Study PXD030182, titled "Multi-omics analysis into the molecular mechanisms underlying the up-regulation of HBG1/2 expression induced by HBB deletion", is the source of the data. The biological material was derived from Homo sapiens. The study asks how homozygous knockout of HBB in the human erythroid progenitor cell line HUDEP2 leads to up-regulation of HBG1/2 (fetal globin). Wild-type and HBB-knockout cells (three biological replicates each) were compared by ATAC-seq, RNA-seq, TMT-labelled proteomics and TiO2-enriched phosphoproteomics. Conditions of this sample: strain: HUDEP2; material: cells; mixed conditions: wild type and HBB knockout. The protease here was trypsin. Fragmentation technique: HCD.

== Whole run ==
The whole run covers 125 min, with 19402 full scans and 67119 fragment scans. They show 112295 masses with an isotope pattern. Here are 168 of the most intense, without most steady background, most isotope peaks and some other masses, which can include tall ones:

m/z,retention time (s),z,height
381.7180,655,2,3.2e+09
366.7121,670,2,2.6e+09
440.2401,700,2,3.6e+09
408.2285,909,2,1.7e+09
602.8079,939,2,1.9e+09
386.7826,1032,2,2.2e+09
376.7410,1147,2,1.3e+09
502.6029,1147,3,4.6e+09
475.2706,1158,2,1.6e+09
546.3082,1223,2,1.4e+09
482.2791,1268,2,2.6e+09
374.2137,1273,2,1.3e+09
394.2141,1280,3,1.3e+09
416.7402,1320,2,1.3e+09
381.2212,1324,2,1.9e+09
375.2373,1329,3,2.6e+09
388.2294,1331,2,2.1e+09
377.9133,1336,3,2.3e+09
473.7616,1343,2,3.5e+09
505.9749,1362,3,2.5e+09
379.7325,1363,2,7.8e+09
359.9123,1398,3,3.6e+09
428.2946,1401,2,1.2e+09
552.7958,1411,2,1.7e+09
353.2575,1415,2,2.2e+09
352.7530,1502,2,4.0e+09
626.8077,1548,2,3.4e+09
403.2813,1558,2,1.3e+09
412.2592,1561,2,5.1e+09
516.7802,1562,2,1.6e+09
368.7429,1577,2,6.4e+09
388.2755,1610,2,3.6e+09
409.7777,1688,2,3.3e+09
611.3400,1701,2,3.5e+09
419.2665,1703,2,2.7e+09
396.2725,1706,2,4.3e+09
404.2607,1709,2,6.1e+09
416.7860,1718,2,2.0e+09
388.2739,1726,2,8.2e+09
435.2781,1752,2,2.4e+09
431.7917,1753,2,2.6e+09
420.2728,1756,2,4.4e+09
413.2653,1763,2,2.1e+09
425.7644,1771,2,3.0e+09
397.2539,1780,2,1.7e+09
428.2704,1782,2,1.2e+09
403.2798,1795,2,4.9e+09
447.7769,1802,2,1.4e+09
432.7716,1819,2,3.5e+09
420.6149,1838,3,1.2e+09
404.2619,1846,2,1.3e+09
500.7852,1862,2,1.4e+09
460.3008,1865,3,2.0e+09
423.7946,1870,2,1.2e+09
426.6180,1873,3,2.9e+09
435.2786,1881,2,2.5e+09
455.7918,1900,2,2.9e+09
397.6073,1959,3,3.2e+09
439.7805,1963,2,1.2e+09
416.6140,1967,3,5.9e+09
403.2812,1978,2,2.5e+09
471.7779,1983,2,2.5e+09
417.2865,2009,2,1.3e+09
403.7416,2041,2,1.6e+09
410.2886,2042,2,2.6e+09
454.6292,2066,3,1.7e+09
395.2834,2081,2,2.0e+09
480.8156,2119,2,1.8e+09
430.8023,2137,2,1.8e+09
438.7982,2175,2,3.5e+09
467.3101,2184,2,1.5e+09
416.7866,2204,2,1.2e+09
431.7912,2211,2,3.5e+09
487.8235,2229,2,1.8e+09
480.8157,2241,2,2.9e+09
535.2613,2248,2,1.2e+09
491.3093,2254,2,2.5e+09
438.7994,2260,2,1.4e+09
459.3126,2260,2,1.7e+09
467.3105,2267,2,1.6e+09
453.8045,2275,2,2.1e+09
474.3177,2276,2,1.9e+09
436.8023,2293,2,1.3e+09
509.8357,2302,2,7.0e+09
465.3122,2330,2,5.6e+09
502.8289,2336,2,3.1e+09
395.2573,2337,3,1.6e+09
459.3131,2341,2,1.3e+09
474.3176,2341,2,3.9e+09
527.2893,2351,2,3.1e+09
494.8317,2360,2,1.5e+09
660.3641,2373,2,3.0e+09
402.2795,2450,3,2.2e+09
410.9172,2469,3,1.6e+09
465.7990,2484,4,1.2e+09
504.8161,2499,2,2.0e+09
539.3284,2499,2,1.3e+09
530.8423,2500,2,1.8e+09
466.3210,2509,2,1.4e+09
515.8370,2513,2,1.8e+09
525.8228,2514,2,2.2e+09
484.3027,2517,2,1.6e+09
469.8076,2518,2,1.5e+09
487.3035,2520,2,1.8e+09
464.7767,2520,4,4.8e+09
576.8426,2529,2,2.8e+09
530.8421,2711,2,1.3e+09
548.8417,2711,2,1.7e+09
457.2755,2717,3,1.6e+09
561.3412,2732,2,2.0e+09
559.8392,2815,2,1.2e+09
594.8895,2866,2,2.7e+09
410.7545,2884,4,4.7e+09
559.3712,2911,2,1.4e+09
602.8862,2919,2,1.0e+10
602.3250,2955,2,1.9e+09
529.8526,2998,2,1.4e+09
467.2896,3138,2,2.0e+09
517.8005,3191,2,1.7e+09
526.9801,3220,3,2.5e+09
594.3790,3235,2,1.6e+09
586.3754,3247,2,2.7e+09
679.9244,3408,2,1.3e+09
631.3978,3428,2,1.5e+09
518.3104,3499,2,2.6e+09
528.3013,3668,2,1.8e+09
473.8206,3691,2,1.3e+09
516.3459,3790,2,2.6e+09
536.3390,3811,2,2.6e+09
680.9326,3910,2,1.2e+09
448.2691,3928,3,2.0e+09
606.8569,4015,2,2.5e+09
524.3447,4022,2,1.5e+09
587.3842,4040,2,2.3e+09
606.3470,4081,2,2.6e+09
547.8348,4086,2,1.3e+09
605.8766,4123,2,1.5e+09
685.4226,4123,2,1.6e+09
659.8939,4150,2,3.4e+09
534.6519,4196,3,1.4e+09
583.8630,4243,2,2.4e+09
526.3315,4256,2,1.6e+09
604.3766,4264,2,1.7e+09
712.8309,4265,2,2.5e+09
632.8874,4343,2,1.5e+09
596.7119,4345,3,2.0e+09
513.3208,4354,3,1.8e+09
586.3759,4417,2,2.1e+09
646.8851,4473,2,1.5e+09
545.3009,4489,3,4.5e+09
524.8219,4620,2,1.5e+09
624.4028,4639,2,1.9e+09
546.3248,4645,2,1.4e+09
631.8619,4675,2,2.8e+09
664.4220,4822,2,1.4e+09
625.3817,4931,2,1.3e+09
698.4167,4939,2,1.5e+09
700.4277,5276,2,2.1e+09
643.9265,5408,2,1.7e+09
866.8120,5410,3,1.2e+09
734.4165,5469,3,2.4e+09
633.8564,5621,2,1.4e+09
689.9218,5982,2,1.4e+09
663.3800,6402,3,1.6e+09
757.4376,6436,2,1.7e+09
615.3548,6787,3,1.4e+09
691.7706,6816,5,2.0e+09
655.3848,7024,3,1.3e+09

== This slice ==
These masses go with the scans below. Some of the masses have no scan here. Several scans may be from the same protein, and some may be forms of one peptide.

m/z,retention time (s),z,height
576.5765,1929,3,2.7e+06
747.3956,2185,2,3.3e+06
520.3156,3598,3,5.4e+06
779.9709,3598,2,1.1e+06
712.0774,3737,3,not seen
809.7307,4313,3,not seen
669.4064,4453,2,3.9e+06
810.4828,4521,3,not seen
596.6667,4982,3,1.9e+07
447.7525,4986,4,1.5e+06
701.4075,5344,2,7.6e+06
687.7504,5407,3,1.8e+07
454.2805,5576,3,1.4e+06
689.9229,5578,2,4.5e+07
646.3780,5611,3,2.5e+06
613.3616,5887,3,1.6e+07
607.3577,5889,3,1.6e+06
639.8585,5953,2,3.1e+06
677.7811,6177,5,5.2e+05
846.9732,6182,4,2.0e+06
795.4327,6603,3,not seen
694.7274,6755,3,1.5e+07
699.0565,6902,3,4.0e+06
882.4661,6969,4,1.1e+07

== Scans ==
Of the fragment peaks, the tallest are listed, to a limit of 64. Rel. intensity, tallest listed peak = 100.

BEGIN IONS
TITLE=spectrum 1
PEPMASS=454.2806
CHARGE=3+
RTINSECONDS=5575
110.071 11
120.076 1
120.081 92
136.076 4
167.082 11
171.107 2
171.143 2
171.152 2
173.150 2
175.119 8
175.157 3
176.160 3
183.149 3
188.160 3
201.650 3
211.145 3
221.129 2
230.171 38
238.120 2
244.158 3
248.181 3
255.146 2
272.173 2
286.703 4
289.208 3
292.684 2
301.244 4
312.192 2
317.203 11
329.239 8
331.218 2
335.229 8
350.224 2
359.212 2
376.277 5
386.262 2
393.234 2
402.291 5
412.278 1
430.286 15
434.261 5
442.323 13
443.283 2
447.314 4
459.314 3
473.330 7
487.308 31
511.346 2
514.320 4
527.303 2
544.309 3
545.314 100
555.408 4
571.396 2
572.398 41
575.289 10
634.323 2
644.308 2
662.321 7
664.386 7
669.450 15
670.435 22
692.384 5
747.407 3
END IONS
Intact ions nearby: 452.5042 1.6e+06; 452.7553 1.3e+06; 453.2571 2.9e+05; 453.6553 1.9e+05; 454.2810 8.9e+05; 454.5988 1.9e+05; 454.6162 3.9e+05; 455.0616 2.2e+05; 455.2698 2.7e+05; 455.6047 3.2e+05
Labelled peaks:
- imm(F), 120.08
- internal-PL-28, 183.15
- internal-PL, 211.15
- intact tag, 230.17
- y3^2, 286.70
- a1, 289.21
- b1, 317.20
- y4^2, 335.23
- y1, 376.28
- a2, 402.29
- b2-18, 412.28
- b2, 430.29
- y2, 459.31
- b3-18, 527.30
- b3, 545.31
- y3, 572.40
- a4, 664.39
- y4, 669.45
- b4, 692.38
Interpretation: [TMT6plex]-SIDFPLT[Dehydrated]K[TMT6plex]
Chance of being right: 90%
Also possible: nothing close

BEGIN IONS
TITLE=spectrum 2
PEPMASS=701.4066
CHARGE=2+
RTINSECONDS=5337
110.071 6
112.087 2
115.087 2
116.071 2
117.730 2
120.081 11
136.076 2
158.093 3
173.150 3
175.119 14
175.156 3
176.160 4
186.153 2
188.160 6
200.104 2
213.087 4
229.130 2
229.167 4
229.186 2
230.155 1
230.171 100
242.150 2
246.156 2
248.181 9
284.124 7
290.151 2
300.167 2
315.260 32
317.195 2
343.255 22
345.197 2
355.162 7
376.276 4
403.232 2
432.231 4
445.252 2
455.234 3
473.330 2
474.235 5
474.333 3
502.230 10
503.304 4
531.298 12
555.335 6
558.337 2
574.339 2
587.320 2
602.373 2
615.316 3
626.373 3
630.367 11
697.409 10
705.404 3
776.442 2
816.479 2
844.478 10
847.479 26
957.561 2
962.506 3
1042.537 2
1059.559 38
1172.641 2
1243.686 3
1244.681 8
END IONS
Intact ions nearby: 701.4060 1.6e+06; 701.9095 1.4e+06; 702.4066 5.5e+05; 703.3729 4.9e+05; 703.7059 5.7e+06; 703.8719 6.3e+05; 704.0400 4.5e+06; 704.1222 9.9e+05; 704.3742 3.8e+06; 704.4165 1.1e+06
Labelled peaks:
- imm(R-17), 112.09
- imm(F), 120.08
- y1-17, 158.09
- y1, 175.12
- internal-QA, 200.10
- internal-PD, 213.09
- y2-17, 229.13
- intact tag, 230.17
- internal-IQ, 242.15
- y2, 246.16
- internal-PDA, 284.12
- internal-AAF, 290.15
- y3-17, 300.17
- a1, 315.26
- y3, 317.20
- b1, 343.26
- internal-PDAA, 355.16
- internal-AAFI, 403.23
- y4, 445.25
- internal-PDAAF, 502.23
- b3, 555.34
- y5, 558.34
- internal-PDAAFI, 615.32
- b4, 626.37
- b5, 697.41
- y6, 705.40
- y7, 776.44
- a6, 816.48
- b6, 844.48
- y8, 847.48
- b7, 957.56
- y9, 962.51
- y10-17, 1042.54
- y10, 1059.56
Interpretation: [TMT6plex]-IPDAAFIQAAR
Chance of being right: 99%
Also possible: nothing close

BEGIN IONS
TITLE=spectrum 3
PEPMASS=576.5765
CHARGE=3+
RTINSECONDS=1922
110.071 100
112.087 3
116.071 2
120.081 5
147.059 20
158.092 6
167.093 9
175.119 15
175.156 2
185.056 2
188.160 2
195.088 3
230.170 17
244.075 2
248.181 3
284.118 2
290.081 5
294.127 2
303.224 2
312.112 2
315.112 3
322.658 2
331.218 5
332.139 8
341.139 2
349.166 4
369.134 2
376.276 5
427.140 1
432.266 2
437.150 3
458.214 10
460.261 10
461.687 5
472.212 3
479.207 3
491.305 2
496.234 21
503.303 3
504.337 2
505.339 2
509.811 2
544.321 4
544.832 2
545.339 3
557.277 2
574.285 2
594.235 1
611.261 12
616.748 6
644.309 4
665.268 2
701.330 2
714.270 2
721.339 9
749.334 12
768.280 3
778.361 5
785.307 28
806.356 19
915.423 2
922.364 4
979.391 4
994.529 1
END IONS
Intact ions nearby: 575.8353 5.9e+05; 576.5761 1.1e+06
Labelled peaks:
- imm(H), 110.07
- imm(R-17), 112.09
- imm(F), 120.08
- y1-17, 158.09
- internal-GH-28, 167.09
- y1, 175.12
- internal-GH, 195.09
- intact tag, 230.17
- internal-HC[+71.0371]-28, 284.12
- internal-DC[+71.0371], 290.08
- a1, 303.22
- internal-HC[+71.0371], 312.11
- b1, 331.22
- y2-17, 332.14
- y2, 349.17
- internal-C[+71.0371]GH, 369.13
- internal-HC[+71.0371]D, 427.14
- a2, 432.27
- internal-C[+71.0371]DF, 437.15
- b2, 460.26
- y6^2, 461.69
- b6^2, 472.21
- y3-17, 479.21
- y3, 496.23
- b3-18, 557.28
- y4-17, 594.24
- y4, 611.26
- b8^2, 616.75
- a4, 721.34
- b4, 749.33
- y5-17, 768.28
- a5, 778.36
- y5, 785.31
- b5, 806.36
- y6, 922.36
- y7, 979.39
Interpretation: [+229.1629]-TEDC[+71.0371]GHC[+71.0371]DFC[+71.0371]R
Chance of being right: 90%
Also possible: nothing close

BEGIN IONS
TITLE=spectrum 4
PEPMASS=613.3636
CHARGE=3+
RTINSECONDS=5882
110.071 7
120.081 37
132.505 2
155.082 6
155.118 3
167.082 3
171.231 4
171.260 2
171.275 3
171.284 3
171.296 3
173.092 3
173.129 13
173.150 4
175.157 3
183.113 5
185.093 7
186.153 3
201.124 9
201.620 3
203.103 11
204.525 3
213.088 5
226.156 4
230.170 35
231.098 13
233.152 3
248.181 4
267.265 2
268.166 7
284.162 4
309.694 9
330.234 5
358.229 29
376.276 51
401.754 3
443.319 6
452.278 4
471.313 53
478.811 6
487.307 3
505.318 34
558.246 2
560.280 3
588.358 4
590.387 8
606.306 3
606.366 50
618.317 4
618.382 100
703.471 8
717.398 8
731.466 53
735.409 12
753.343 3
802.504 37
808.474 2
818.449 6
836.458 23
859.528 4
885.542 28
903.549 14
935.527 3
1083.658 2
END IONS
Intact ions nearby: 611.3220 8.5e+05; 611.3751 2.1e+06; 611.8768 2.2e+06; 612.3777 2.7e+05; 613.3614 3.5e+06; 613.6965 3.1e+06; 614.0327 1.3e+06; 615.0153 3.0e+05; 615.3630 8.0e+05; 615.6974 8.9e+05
Labelled peaks:
- imm(F), 120.08
- internal-AT-18, 155.08
- internal-AT, 173.09
- internal-TV-28, 173.13
- internal-TV-18, 183.11
- internal-TV, 201.12
- internal-TE-28, 203.10
- internal-TE-18, 213.09
- intact tag, 230.17
- internal-TE, 231.10
- a1, 330.23
- b1, 358.23
- y1, 376.28
- a2, 443.32
- b2, 471.31
- y2-18, 487.31
- y2, 505.32
- y3-18, 588.36
- a3, 590.39
- y3, 606.37
- b3, 618.38
- a4, 703.47
- y4-18, 717.40
- b4, 731.47
- y4, 735.41
- b5, 802.50
- y5-18, 818.45
- y5, 836.46
- b6-18, 885.54
- b6, 903.55
- y6, 935.53
Interpretation: [TMT6plex]-QLFIATVTETEK[TMT6plex]
Chance of being right: 99%
Also possible: nothing close

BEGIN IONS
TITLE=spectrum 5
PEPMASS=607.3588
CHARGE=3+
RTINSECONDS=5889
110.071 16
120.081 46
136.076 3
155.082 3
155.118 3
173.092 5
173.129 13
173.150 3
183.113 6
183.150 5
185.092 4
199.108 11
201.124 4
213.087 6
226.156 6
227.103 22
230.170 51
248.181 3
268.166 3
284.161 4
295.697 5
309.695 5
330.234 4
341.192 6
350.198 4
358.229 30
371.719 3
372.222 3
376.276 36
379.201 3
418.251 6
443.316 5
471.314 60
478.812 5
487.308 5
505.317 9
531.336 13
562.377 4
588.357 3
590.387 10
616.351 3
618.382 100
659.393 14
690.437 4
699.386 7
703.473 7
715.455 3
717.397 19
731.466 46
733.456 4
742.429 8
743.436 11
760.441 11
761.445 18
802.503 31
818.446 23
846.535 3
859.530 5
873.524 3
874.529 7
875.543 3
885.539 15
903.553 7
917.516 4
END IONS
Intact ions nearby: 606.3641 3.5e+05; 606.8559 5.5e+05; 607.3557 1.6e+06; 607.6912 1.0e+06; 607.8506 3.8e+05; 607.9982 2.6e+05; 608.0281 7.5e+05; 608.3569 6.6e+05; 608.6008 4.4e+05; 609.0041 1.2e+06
Compared with scan 4, this peptide measures about 18.01 Da lighter. The peaks in common include that scan's b1, b2, b3, b4, b5, b6, y1 and y2. Moved by the same mass: scan 4's y3 to 588.36, y4 to 717.40, y5 to 818.45, y6 to 917.52.
Labelled peaks:
- imm(F), 120.08
- internal-AT-18, 155.08
- internal-AT, 173.09
- internal-TV-28, 173.13
- internal-TV-18, 183.11
- internal-ET[Dehydrated]-28, 185.09
- internal-TV, 201.12
- internal-ET[Dehydrated], 213.09
- intact tag, 230.17
- a1, 330.23
- y4-18^2, 350.20
- b1, 358.23
- y1, 376.28
- a2, 443.32
- b2, 471.31
- y2-18, 487.31
- y2, 505.32
- y3, 588.36
- a3, 590.39
- b3, 618.38
- y4-18, 699.39
- a4, 703.47
- y4, 717.40
- b4, 731.47
- b5, 802.50
- y5, 818.45
- b6-18, 885.54
- b6, 903.55
- y6, 917.52
Interpretation: [TMT6plex]-QLFIATVTET[Dehydrated]EK[TMT6plex]
Chance of being right: 70%
Also possible: [TMT6plex]-QLFIATVTE[Dehydrated]TEK[TMT6plex] - 15%
These differ only in where the modification sits.

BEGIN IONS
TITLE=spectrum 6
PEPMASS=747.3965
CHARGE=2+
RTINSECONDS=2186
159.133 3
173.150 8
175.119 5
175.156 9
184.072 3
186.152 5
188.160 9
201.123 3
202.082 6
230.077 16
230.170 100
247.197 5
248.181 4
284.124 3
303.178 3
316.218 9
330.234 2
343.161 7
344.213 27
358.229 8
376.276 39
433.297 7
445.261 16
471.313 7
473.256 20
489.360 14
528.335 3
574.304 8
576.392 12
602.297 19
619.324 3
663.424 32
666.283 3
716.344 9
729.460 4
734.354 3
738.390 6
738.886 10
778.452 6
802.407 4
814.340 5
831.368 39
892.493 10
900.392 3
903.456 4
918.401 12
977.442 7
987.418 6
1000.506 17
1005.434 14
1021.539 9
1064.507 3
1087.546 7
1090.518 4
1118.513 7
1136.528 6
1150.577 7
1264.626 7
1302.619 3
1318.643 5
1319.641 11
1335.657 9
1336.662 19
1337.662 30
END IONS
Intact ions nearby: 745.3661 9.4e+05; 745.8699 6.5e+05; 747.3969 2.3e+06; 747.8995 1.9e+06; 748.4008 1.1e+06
Labelled peaks:
- internal-SL, 201.12
- internal-ND-28, 202.08
- internal-ND, 230.08
- intact tag, 230.17
- a1, 316.22
- b1, 344.21
- y1, 376.28
- a2, 445.26
- b2, 473.26
- y2, 489.36
- a3, 574.30
- y3, 576.39
- b3, 602.30
- y4, 663.42
- b4, 716.34
- prec-18^2, 738.39
- prec-17^2, 738.89
- y5, 778.45
- b5-17, 814.34
- b5, 831.37
- y6, 892.49
- b6-18, 900.39
- b6, 918.40
- a7, 977.44
- b7-18, 987.42
- b7, 1005.43
- y7, 1021.54
- a8, 1090.52
- b8, 1118.51
- y8, 1150.58
Interpretation: [TMT6plex]-NEENDSSLK[TMT6plex]
Chance of being right: 99%
Also possible: nothing close

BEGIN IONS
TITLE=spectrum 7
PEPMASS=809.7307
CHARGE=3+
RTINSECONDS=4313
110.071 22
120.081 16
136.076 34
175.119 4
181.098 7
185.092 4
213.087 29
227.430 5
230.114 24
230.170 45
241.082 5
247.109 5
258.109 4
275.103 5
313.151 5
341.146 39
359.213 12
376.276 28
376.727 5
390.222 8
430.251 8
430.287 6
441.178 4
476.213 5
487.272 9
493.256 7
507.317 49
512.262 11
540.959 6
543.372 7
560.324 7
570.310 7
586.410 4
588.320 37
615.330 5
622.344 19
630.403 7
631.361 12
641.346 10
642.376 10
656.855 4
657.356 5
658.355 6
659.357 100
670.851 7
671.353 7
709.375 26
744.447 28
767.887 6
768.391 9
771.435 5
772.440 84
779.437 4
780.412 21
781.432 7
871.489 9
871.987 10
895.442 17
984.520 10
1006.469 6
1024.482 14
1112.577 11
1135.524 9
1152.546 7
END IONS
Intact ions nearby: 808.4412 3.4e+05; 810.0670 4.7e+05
Labelled peaks:
- imm(Y), 136.08
- internal-PD-28, 185.09
- internal-PD, 213.09
- internal-AGT, 230.11
- intact tag, 230.17
- internal-QE, 258.11
- internal-PDQ, 341.15
- b1, 359.21
- y1, 376.28
- b2, 430.25
- b3, 487.27
- y2, 507.32
- a4, 560.32
- b4-18, 570.31
- b4, 588.32
- y3, 622.34
- a5, 631.36
- b5-18, 641.35
- b5, 659.36
- y4, 709.38
- a6, 744.45
- b6, 772.44
- y5, 780.41
- y6, 895.44
- b8, 984.52
- y7-18, 1006.47
- y7, 1024.48
- b9, 1112.58
- y8-17, 1135.52
- y8, 1152.55
Interpretation: [TMT6plex]-EAGTALPDQYQEDASDMK[TMT6plex]
Chance of being right: 99%
Also possible: nothing close

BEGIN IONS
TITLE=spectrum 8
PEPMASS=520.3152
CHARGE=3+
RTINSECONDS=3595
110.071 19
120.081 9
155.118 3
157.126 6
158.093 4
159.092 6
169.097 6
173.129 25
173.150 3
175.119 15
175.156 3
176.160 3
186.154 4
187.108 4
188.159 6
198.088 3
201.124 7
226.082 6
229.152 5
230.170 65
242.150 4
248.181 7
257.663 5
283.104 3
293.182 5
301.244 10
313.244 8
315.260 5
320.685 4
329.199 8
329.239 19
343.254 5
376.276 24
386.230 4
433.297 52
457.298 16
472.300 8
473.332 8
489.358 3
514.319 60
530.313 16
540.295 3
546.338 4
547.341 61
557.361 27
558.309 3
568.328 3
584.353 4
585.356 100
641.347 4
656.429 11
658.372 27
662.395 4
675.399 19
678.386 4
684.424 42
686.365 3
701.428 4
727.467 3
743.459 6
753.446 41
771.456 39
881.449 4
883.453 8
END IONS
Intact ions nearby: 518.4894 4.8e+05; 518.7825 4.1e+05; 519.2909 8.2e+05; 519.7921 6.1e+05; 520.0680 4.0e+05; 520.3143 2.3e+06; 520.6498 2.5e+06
Labelled peaks:
- internal-VS-18, 169.10
- internal-SL-28, 173.13
- internal-VS, 187.11
- internal-SL, 201.12
- intact tag, 230.17
- internal-LQ, 242.15
- a1, 301.24
- b1, 329.24
- y1, 376.28
- y5-17^2, 386.23
- y2, 433.30
- b2, 457.30
- b3, 514.32
- y3-17, 530.31
- y3, 547.34
- a4, 557.36
- b4-17, 568.33
- b4, 585.36
- a5, 656.43
- y4-17, 658.37
- y4, 675.40
- b5, 684.42
- a6, 743.46
- b6-18, 753.45
- b6, 771.46
Interpretation: [TMT6plex]-VQGAVSLQNGK[TMT6plex]
Chance of being right: 99%
Also possible: nothing close

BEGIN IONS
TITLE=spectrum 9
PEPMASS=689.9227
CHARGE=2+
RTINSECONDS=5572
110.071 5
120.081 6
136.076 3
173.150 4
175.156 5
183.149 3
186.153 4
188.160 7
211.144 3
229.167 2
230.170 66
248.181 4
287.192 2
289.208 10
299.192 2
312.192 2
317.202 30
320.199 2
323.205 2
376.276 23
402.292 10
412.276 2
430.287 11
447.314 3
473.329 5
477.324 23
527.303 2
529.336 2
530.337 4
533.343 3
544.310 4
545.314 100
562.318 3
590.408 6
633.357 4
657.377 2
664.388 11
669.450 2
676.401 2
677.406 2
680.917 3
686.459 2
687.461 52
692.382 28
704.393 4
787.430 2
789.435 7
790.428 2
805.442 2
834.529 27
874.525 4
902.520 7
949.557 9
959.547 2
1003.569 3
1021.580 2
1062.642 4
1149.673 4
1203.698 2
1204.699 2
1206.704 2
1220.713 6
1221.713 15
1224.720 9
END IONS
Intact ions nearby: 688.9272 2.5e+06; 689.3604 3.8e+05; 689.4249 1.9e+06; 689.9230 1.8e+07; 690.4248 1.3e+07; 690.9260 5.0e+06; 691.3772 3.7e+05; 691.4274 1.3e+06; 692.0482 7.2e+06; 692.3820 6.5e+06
Relative to scan 1, the neutral mass is about 18.01 Da heavier. Shared peaks include that scan's b1, b2, b3, b4 and y1. Shifted by that mass: scan 1's y2 to 477.32, y3 to 590.41, y4 to 687.46.
Labelled peaks:
- imm(F), 120.08
- internal-PL-28, 183.15
- internal-PL, 211.14
- intact tag, 230.17
- a1, 289.21
- internal-PLT, 312.19
- b1, 317.20
- y1, 376.28
- a2, 402.29
- b2-18, 412.28
- b2, 430.29
- y2, 477.32
- b3-18, 527.30
- b3, 545.31
- y3, 590.41
- a4, 664.39
- y4-18, 669.45
- prec-18^2, 680.92
- y4, 687.46
- b4, 692.38
- b5, 789.44
- y5, 834.53
- a6, 874.53
- b6, 902.52
- y6, 949.56
- b7, 1003.57
- y7, 1062.64
Interpretation: [TMT6plex]-SIDFPLTK[TMT6plex]
Chance of being right: 99%
Also possible: nothing close

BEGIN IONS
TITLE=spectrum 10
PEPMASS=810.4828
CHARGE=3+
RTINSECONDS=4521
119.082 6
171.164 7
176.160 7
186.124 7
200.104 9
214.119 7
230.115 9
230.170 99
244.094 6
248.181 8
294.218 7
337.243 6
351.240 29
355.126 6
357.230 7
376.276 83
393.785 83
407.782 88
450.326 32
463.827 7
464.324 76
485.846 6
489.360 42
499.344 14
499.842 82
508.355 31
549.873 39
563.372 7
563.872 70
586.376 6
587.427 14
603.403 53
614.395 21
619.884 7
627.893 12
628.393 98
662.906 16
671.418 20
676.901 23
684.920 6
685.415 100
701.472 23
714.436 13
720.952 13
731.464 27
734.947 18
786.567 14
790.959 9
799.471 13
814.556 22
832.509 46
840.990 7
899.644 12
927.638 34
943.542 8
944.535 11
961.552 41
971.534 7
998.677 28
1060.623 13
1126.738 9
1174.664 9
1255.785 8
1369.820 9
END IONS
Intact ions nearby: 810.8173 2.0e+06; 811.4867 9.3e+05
Labelled peaks:
- internal-NV-28, 186.12
- internal-AQ, 200.10
- internal-NV, 214.12
- internal-TQ, 230.12
- intact tag, 230.17
- internal-EN, 244.09
- b1^2, 294.22
- b2^2, 351.24
- y1, 376.28
- b3^2, 407.78
- b4^2, 464.32
- y2, 489.36
- b5^2, 499.84
- b6^2, 563.87
- y3-17, 586.38
- b1, 587.43
- y3, 603.40
- b7-17^2, 619.88
- b7^2, 628.39
- b8-17^2, 676.90
- b8^2, 685.42
- b2, 701.47
- y4-17, 714.44
- y4, 731.46
- b9^2, 734.95
- a3, 786.57
- b10-17^2, 790.96
- b10^2, 799.47
- b3, 814.56
- y5, 832.51
- b11-18^2, 840.99
- a4, 899.64
- b4, 927.64
- y6-18, 943.54
- y6-17, 944.54
- y6, 961.55
- b5, 998.68
- y7, 1060.62
- b6, 1126.74
- y8, 1174.66
- b7, 1255.79
- b8, 1369.82
Interpretation: [TMT6plex]-K[TMT6plex]NLLAQENVETQNLK[TMT6plex]
Chance of being right: 99%
Also possible: nothing close

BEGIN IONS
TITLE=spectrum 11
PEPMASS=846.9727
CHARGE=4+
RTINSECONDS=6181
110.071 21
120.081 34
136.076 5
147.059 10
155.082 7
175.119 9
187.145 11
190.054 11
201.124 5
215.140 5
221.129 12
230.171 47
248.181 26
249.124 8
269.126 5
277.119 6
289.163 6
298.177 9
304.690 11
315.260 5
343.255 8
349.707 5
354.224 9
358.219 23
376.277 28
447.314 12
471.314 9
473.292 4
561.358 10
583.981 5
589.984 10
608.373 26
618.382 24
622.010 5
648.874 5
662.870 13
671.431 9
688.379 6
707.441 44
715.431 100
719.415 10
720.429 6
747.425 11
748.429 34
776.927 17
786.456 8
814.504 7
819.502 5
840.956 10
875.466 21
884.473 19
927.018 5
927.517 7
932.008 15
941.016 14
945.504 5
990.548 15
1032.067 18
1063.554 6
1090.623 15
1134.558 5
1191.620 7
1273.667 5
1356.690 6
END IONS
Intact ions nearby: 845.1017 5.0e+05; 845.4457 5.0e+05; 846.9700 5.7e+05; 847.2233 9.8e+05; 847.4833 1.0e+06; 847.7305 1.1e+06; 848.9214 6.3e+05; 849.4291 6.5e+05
Labelled peaks:
- imm(H), 110.07
- imm(F), 120.08
- internal-PG, 155.08
- internal-TI-28, 187.15
- internal-SI, 201.12
- internal-TI, 215.14
- internal-TF-28, 221.13
- intact tag, 230.17
- internal-TF, 249.12
- internal-PGN, 269.13
- internal-FE, 277.12
- b3^2, 304.69
- a1, 315.26
- b1, 343.26
- y5-17^2, 349.71
- b4^2, 354.22
- y5^2, 358.22
- y1, 376.28
- y2, 447.31
- b2, 471.31
- y3, 561.36
- b14^3, 589.98
- b3, 608.37
- y4, 618.38
- b10^2, 662.87
- b4, 707.44
- y5, 715.43
- b11^2, 719.42
- b12^2, 776.93
- y6, 814.50
- b13^2, 840.96
- b14-18^2, 875.47
- b14^2, 884.47
- b15-18^2, 932.01
- b15^2, 941.02
- b16^2, 990.55
- b17-18^2, 1032.07
- b8, 1090.62
Interpretation: [TMT6plex]-LQHVPGTQPHLDQSIVTITFEVPGNAK[TMT6plex]
Chance of being right: 99%
Also possible: nothing close

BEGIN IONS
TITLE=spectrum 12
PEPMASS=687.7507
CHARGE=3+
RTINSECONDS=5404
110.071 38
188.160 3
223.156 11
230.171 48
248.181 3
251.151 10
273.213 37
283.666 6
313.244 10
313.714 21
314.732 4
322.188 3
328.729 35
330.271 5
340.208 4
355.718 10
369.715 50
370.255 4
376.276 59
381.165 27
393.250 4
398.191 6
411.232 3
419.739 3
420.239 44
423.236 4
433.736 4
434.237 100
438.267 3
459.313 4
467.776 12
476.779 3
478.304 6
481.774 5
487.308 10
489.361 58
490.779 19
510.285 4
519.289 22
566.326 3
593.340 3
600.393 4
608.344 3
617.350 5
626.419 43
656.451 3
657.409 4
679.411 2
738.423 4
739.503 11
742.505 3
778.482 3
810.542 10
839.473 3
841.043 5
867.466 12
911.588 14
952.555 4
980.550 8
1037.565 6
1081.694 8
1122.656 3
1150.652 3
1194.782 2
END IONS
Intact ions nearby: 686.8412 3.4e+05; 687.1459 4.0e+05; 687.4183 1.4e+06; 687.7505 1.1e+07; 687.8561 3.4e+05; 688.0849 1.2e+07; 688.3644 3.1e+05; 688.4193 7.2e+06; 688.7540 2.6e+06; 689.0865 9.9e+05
Labelled peaks:
- imm(H), 110.07
- internal-LH-28, 223.16
- intact tag, 230.17
- internal-LH, 251.15
- y3^2, 313.71
- internal-ALH, 322.19
- b2^2, 369.72
- y4^2, 370.26
- y1, 376.28
- b1, 381.17
- internal-TALH, 423.24
- b3^2, 434.24
- internal-K[+229.1629]E-28, 459.31
- b4-18^2, 481.77
- internal-K[+229.1629]E, 487.31
- y2, 489.36
- b4^2, 490.78
- b5-18^2, 510.29
- b5^2, 519.29
- internal-K[+229.1629]EL, 600.39
- b7-18^2, 617.35
- y3, 626.42
- b2, 738.42
- y4, 739.50
- y5, 810.54
- a3, 839.47
- y11^2, 841.04
- b3, 867.47
- y6, 911.59
- a4, 952.56
- b4, 980.55
- b5, 1037.57
- y8, 1081.69
- a6, 1122.66
- b6, 1150.65
- y9, 1194.78
Interpretation: [+229.1629]-C[+47.9847]K[+229.1629]ELGITALHIK[+229.1629]
Chance of being right: 40%
Also possible: nothing close

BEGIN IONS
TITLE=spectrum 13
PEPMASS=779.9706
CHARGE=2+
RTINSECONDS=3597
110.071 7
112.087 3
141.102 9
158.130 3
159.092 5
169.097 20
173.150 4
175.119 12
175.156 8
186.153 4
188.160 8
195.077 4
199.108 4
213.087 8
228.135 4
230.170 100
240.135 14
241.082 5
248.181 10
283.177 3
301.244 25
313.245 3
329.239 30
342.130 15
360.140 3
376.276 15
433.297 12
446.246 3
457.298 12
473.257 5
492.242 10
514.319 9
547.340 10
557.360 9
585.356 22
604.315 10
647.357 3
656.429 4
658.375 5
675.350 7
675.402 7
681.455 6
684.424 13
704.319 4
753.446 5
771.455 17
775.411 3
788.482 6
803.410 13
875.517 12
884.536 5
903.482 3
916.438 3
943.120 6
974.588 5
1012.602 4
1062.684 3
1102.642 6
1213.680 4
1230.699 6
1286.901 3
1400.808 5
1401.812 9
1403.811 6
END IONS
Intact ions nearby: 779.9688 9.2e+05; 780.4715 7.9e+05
Same neutral mass as scan 8, at another charge and at about the same time. Shared peaks include scan 8's b3, b4, b5, b6, y1, y2, y3 and y4.
Labelled peaks:
- internal-GAV, 228.14
- intact tag, 230.17
- a1, 301.24
- b1, 329.24
- y1, 376.28
- y2, 433.30
- b2, 457.30
- b3, 514.32
- y3, 547.34
- a4, 557.36
- b4, 585.36
- a5, 656.43
- y4-17, 658.38
- y4, 675.40
- b5, 684.42
- b6-18, 753.45
- b6, 771.46
- y5, 788.48
- y6, 875.52
- b7, 884.54
- y7, 974.59
- b8, 1012.60
- y9, 1102.64
- y10-17, 1213.68
- y10, 1230.70
Interpretation: [TMT6plex]-VQGAVSLQNGK[TMT6plex]
Chance of being right: 99%
Also possible: nothing close

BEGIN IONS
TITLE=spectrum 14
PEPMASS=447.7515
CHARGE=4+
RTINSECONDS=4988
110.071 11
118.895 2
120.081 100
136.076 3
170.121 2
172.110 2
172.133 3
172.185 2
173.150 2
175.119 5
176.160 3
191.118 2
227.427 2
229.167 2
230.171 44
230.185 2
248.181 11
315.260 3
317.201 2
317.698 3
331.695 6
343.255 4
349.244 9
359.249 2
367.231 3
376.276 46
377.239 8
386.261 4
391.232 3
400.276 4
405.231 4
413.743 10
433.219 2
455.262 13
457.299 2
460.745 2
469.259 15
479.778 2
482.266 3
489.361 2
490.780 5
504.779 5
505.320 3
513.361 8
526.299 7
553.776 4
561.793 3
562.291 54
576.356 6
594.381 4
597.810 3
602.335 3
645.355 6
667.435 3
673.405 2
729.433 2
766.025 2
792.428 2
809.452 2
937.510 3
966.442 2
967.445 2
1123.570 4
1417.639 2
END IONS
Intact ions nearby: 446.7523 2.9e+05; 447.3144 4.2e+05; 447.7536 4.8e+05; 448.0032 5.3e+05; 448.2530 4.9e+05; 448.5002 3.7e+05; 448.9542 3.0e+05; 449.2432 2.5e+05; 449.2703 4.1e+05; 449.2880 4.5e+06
Labelled peaks:
- imm(F), 120.08
- intact tag, 230.17
- b3^2, 331.70
- y1-17, 359.25
- y1, 376.28
- b4^2, 405.23
- b5-17^2, 460.75
- b5^2, 469.26
- b6^2, 504.78
- b7-17^2, 553.78
- b7^2, 562.29
- y3, 594.38
- b8^2, 597.81
- b3-17, 645.36
- b4-17, 792.43
- b4, 809.45
- b5, 937.51
- b7, 1123.57
Interpretation: [TMT6plex]-RFEFQADAFAK[TMT6plex]
Chance of being right: 98%
Also possible: nothing close

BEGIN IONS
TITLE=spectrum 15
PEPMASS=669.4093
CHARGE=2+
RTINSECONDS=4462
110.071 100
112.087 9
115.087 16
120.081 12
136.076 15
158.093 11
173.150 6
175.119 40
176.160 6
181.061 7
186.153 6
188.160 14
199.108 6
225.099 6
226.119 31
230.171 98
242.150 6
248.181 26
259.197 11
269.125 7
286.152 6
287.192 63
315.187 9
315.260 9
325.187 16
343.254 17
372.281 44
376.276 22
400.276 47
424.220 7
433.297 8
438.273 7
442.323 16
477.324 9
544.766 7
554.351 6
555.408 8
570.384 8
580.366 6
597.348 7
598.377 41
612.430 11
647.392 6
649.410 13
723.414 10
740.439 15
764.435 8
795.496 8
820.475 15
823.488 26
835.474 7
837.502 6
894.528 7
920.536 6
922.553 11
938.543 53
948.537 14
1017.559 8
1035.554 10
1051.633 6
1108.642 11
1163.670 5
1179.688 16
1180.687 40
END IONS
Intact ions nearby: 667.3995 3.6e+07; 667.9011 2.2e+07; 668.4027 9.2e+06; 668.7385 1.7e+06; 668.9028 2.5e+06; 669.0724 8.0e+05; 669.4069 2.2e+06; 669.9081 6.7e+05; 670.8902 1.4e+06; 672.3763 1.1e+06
Labelled peaks:
- imm(R-17), 112.09
- y1-17, 158.09
- y1, 175.12
- intact tag, 230.17
- a1, 259.20
- y2-17, 286.15
- b1, 287.19
- internal-PQV, 325.19
- a2, 372.28
- b2, 400.28
- internal-PTPQ, 424.22
- internal-PQVL, 438.27
- a4, 570.38
- b4-18, 580.37
- b4, 598.38
- y6-17, 723.41
- y6, 740.44
- a6, 795.50
- b6, 823.49
- y8-18, 920.54
- b7, 922.55
- y8, 938.54
- y9, 1051.63
Interpretation: [TMT6plex]-GLPTPQVLQR
Chance of being right: 99%
Also possible: nothing close

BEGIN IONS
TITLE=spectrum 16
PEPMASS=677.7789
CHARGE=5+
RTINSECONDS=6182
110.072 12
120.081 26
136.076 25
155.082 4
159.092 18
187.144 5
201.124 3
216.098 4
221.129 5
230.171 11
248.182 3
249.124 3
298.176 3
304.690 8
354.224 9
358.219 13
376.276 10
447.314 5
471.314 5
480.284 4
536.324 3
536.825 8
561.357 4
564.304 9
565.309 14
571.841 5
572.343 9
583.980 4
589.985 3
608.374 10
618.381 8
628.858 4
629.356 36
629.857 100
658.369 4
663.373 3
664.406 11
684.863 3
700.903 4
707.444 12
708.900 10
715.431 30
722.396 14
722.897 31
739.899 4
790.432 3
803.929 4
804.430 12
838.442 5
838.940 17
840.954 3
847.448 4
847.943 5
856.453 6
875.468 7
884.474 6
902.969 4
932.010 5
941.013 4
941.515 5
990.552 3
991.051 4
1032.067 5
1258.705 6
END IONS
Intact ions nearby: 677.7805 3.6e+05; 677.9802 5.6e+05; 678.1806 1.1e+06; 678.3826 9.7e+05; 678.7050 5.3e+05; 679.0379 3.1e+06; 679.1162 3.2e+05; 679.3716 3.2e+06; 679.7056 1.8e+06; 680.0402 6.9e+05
The same neutral mass as scan 11, at another charge and at about the same time. The peaks in common include that scan's b15^2, b16^2, y1, y2, y3, y4, y5 and y5^2.
Labelled peaks:
- imm(H), 110.07
- imm(F), 120.08
- intact tag, 230.17
- b3^2, 304.69
- b4^2, 354.22
- y5^2, 358.22
- y1, 376.28
- y2, 447.31
- b2, 471.31
- y3, 561.36
- b14^3, 589.99
- b3, 608.37
- y4, 618.38
- b4, 707.44
- y5, 715.43
- b13^2, 840.95
- b14-18^2, 875.47
- b14^2, 884.47
- b15-18^2, 932.01
- b15^2, 941.01
- b15^2 iso1, 941.52
- b16^2, 990.55
- b16^2 iso1, 991.05
- b17-18^2, 1032.07
Interpretation: [TMT6plex]-LQHVPGTQPHLDQSIVTITFEVPGNAK[TMT6plex]
Chance of being right: 90%
Also possible: nothing close

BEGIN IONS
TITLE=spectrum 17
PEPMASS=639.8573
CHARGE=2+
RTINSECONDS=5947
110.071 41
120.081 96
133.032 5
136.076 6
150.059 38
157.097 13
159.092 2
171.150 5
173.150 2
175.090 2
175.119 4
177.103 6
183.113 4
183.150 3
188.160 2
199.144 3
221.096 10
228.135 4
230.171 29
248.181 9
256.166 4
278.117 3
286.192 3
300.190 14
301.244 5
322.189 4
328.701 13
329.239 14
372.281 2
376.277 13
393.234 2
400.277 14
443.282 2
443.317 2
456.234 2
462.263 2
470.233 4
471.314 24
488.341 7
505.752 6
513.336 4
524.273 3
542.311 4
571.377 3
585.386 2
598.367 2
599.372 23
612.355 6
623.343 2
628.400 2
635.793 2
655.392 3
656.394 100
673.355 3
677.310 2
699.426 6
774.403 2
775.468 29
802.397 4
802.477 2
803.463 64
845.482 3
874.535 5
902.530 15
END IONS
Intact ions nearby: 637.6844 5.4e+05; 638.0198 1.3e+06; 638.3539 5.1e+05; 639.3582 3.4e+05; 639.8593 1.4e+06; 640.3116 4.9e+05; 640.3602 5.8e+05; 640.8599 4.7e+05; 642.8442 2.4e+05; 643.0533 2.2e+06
Labelled peaks:
- imm(F), 120.08
- y1, 150.06
- internal-VG, 157.10
- internal-VV-28, 171.15
- internal-VV, 199.14
- y2, 221.10
- internal-VGA, 228.14
- intact tag, 230.17
- internal-VVG, 256.17
- y3, 278.12
- a1, 301.24
- b1, 329.24
- a2, 372.28
- b2, 400.28
- a3, 443.32
- b3, 471.31
- a4, 571.38
- b4, 599.37
- a5, 628.40
- b5, 656.39
- a6, 775.47
- b6, 803.46
- a7, 874.54
- b7, 902.53
Interpretation: [TMT6plex]-VAAQGFVVGAM
Chance of being right: 99%
Also possible: nothing close

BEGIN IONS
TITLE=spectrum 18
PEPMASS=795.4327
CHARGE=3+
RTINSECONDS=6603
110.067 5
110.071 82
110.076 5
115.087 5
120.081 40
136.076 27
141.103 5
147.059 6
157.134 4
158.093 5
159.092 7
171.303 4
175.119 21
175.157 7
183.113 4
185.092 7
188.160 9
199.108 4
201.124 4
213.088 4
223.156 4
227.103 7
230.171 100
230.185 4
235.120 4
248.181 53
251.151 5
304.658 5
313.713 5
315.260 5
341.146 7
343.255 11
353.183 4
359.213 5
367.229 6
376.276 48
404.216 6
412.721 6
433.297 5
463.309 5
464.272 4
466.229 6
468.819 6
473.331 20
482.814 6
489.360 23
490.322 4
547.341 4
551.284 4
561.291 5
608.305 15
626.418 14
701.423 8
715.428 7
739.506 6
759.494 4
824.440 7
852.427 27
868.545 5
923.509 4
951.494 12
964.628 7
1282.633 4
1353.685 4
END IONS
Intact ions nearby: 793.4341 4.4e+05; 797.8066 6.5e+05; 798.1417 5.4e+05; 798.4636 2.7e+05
Labelled peaks:
- imm(H), 110.07
- imm(F), 120.08
- imm(Y), 136.08
- internal-VT-18, 183.11
- internal-VT, 201.12
- internal-LH-28, 223.16
- intact tag, 230.17
- internal-LH, 251.15
- y3^2, 313.71
- y1, 376.28
- b1, 404.22
- y2, 489.36
- b2, 551.28
- b3, 608.31
- y3, 626.42
- y4, 739.51
- b5, 852.43
- y5, 868.55
- b6, 951.49
- b9, 1282.63
Interpretation: [+229.1629]-C[+71.0371]FGPFVTTEAYELHLK[+229.1629]
Chance of being right: 90%
Also possible: nothing close

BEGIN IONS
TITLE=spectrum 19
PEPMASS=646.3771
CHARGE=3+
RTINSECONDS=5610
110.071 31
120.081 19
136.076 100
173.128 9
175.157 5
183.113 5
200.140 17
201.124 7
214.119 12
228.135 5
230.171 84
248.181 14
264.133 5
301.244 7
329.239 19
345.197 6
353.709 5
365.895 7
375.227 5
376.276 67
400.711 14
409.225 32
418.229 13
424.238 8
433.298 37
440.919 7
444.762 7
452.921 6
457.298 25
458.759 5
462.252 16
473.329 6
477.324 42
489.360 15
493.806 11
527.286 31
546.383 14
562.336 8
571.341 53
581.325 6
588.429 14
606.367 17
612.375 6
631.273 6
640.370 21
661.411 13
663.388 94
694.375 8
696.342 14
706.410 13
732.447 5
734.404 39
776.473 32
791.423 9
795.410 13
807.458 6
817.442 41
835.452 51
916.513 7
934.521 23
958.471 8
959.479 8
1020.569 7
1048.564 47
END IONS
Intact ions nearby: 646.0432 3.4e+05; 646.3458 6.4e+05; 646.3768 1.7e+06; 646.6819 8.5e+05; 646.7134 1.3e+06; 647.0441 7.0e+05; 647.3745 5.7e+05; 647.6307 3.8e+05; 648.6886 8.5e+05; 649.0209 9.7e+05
Labelled peaks:
- imm(Y), 136.08
- internal-TV-28, 173.13
- internal-TV-18, 183.11
- internal-NI-28, 200.14
- internal-TV, 201.12
- internal-VN, 214.12
- internal-NI, 228.14
- intact tag, 230.17
- a1, 301.24
- b1, 329.24
- y1, 376.28
- b2, 457.30
- y2, 477.32
- b3, 571.34
- y3, 606.37
- prec-18^3, 640.37
- y4, 663.39
- a4, 706.41
- b4, 734.40
- y5, 776.47
- a5, 807.46
- b5-18, 817.44
- b5, 835.45
- b6-18, 916.51
- b6, 934.52
- a7, 1020.57
- b7, 1048.56
Interpretation: [TMT6plex]-VQNYTVNILGETK[TMT6plex]
Chance of being right: 99%
Also possible: nothing close

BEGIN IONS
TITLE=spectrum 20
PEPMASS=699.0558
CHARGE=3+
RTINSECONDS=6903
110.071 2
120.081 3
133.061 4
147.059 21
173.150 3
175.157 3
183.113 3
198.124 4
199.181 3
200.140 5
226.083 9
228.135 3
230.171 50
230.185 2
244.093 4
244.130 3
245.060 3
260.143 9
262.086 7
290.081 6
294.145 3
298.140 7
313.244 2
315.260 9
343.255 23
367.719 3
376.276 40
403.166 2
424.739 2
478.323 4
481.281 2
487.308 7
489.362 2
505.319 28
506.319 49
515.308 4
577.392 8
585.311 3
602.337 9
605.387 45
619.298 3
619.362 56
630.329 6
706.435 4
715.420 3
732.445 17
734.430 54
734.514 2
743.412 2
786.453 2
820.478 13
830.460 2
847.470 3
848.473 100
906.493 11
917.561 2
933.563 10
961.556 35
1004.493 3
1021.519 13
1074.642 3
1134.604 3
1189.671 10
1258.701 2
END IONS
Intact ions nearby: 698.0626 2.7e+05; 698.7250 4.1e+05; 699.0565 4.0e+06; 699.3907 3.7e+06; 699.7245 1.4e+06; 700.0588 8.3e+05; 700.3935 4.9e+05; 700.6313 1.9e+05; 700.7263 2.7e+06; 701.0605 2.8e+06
Labelled peaks:
- internal-NL-28, 200.14
- internal-EN-18, 226.08
- internal-NL, 228.14
- intact tag, 230.17
- internal-EN, 244.09
- internal-DC[+71.0371]-28, 262.09
- internal-DC[+71.0371], 290.08
- a1, 315.26
- b1, 343.26
- y1, 376.28
- internal-IDC[+71.0371], 403.17
- a2, 478.32
- y2-18, 487.31
- y2, 505.32
- b2, 506.32
- a3, 577.39
- y3-17, 602.34
- b3, 605.39
- y3, 619.36
- a4, 706.44
- y4-17, 715.42
- y4, 732.45
- b4, 734.43
- a5, 820.48
- b5-18, 830.46
- b5, 848.47
- y5, 906.49
- a6, 933.56
- b6, 961.56
- y6-17, 1004.49
- y6, 1021.52
- b7, 1074.64
- y7, 1134.60
- b8, 1189.67
Interpretation: [+229.1629]-IYVENLIDC[+71.0371]LNEK[+229.1629]
Chance of being right: 90%
Also possible: nothing close

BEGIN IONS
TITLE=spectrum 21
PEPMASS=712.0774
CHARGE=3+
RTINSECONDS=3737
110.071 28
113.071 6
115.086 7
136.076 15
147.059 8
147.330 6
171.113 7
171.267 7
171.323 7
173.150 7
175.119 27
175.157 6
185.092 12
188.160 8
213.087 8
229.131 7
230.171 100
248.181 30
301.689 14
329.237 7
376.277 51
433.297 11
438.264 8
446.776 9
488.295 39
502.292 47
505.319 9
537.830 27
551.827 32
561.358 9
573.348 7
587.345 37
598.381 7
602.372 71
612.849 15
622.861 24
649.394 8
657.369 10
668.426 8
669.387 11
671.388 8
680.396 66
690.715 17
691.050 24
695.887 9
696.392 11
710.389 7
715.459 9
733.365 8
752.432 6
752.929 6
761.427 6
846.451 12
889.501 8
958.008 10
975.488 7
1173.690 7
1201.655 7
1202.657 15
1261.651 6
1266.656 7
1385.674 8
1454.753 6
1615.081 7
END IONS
Labelled peaks:
- intact tag, 230.17
- y3^2, 301.69
- y1, 376.28
- b3^2, 438.26
- y2-17, 488.30
- b4^2, 502.29
- y2, 505.32
- b5^2, 551.83
- b6^2, 587.35
- y3, 602.37
- b7^2, 622.86
- y4, 715.46
- y5, 889.50
- b6, 1173.69
Interpretation: [+229.1629]-K[+229.1629]C[+71.0371]NQVAAC[+71.0371]LPEK[+229.1629] at M+1
Chance of being right: 90%
Also possible: nothing close

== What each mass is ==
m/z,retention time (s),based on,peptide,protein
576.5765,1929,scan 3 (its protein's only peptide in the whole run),[+229.1629]-TEDC[+71.0371]GHC[+71.0371]DFC[+71.0371]R,CXXC1 (rests on one peptide)
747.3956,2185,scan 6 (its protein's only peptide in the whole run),[TMT6plex]-NEENDSSLK[TMT6plex],PWWP2A (rests on one peptide)
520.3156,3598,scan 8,[TMT6plex]-VQGAVSLQNGK[TMT6plex],MKNK1
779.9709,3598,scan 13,[TMT6plex]-VQGAVSLQNGK[TMT6plex],MKNK1
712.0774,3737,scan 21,[+229.1629]-K[+229.1629]C[+71.0371]NQVAAC[+71.0371]LPEK[+229.1629] at M+1,GCFC2
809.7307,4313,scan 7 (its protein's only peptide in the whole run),[TMT6plex]-EAGTALPDQYQEDASDMK[TMT6plex],SIKE1 (rests on one peptide)
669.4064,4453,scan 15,[TMT6plex]-GLPTPQVLQR,MKNK1
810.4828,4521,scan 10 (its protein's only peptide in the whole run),[TMT6plex]-K[TMT6plex]NLLAQENVETQNLK[TMT6plex],SSX2IP (rests on one peptide)
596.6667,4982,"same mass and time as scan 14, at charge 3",[TMT6plex]-RFEFQADAFAK[TMT6plex],ZMPSTE24
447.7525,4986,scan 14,[TMT6plex]-RFEFQADAFAK[TMT6plex],ZMPSTE24
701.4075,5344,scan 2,[TMT6plex]-IPDAAFIQAAR,GCFC2
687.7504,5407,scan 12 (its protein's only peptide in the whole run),[+229.1629]-C[+47.9847]K[+229.1629]ELGITALHIK[+229.1629] (only a guess),"RPS14, if the peptide is right (rests on one peptide)"
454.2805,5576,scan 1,[TMT6plex]-SIDFPLT[Dehydrated]K[TMT6plex],ZMPSTE24
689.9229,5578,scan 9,[TMT6plex]-SIDFPLTK[TMT6plex],ZMPSTE24
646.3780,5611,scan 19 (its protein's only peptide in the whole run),[TMT6plex]-VQNYTVNILGETK[TMT6plex],ADNP2 (rests on one peptide)
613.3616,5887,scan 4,[TMT6plex]-QLFIATVTETEK[TMT6plex],ZNG1A (or a close relative)
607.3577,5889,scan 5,[TMT6plex]-QLFIATVTET[Dehydrated]EK[TMT6plex] (site uncertain),ZNG1A (or a close relative)
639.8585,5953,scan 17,[TMT6plex]-VAAQGFVVGAM,HIGD1A
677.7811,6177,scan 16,[TMT6plex]-LQHVPGTQPHLDQSIVTITFEVPGNAK[TMT6plex],ZNG1A (or a close relative)
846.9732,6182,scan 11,[TMT6plex]-LQHVPGTQPHLDQSIVTITFEVPGNAK[TMT6plex],ZNG1A (or a close relative)
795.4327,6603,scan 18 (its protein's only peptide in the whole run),[+229.1629]-C[+71.0371]FGPFVTTEAYELHLK[+229.1629],ADNP2 (rests on one peptide)
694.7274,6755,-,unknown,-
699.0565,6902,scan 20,[+229.1629]-IYVENLIDC[+71.0371]LNEK[+229.1629],GCFC2
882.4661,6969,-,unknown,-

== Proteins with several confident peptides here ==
- Scans 1, 9 and 14: 2 peptides of CAAX prenyl protease 1 homolog (ZMPSTE24, O75844). These scans cover residues 244-251 and 413-423 of its 475 residues.
- Scans 2, 20 and 21: 3 peptides of Intron Large complex component GCFC2 (GCFC2, P16383). These scans cover residues 134-144, 328-340 and 698-709 of its 781 residues.
- Scans 4, 5, 11 and 16: 2 peptides of Zinc-regulated GTPase metalloprotein activator 1A (ZNG1A, Q9BRT8). These scans cover residues 260-286 and 371-382 of its 395 residues. Each could also come from a close relative.
- Scans 8, 13 and 15: 2 peptides of MAP kinase-interacting serine/threonine-protein kinase 1 (MKNK1, Q9BUB5). These scans cover residues 63-73 and 382-391 of its 465 residues.
- Scans 18 and 19: 2 peptides of Activity-dependent neuroprotector homeobox protein 2 (ADNP2, Q6IQ32). These scans cover residues 134-146 and 880-895 of its 1131 residues.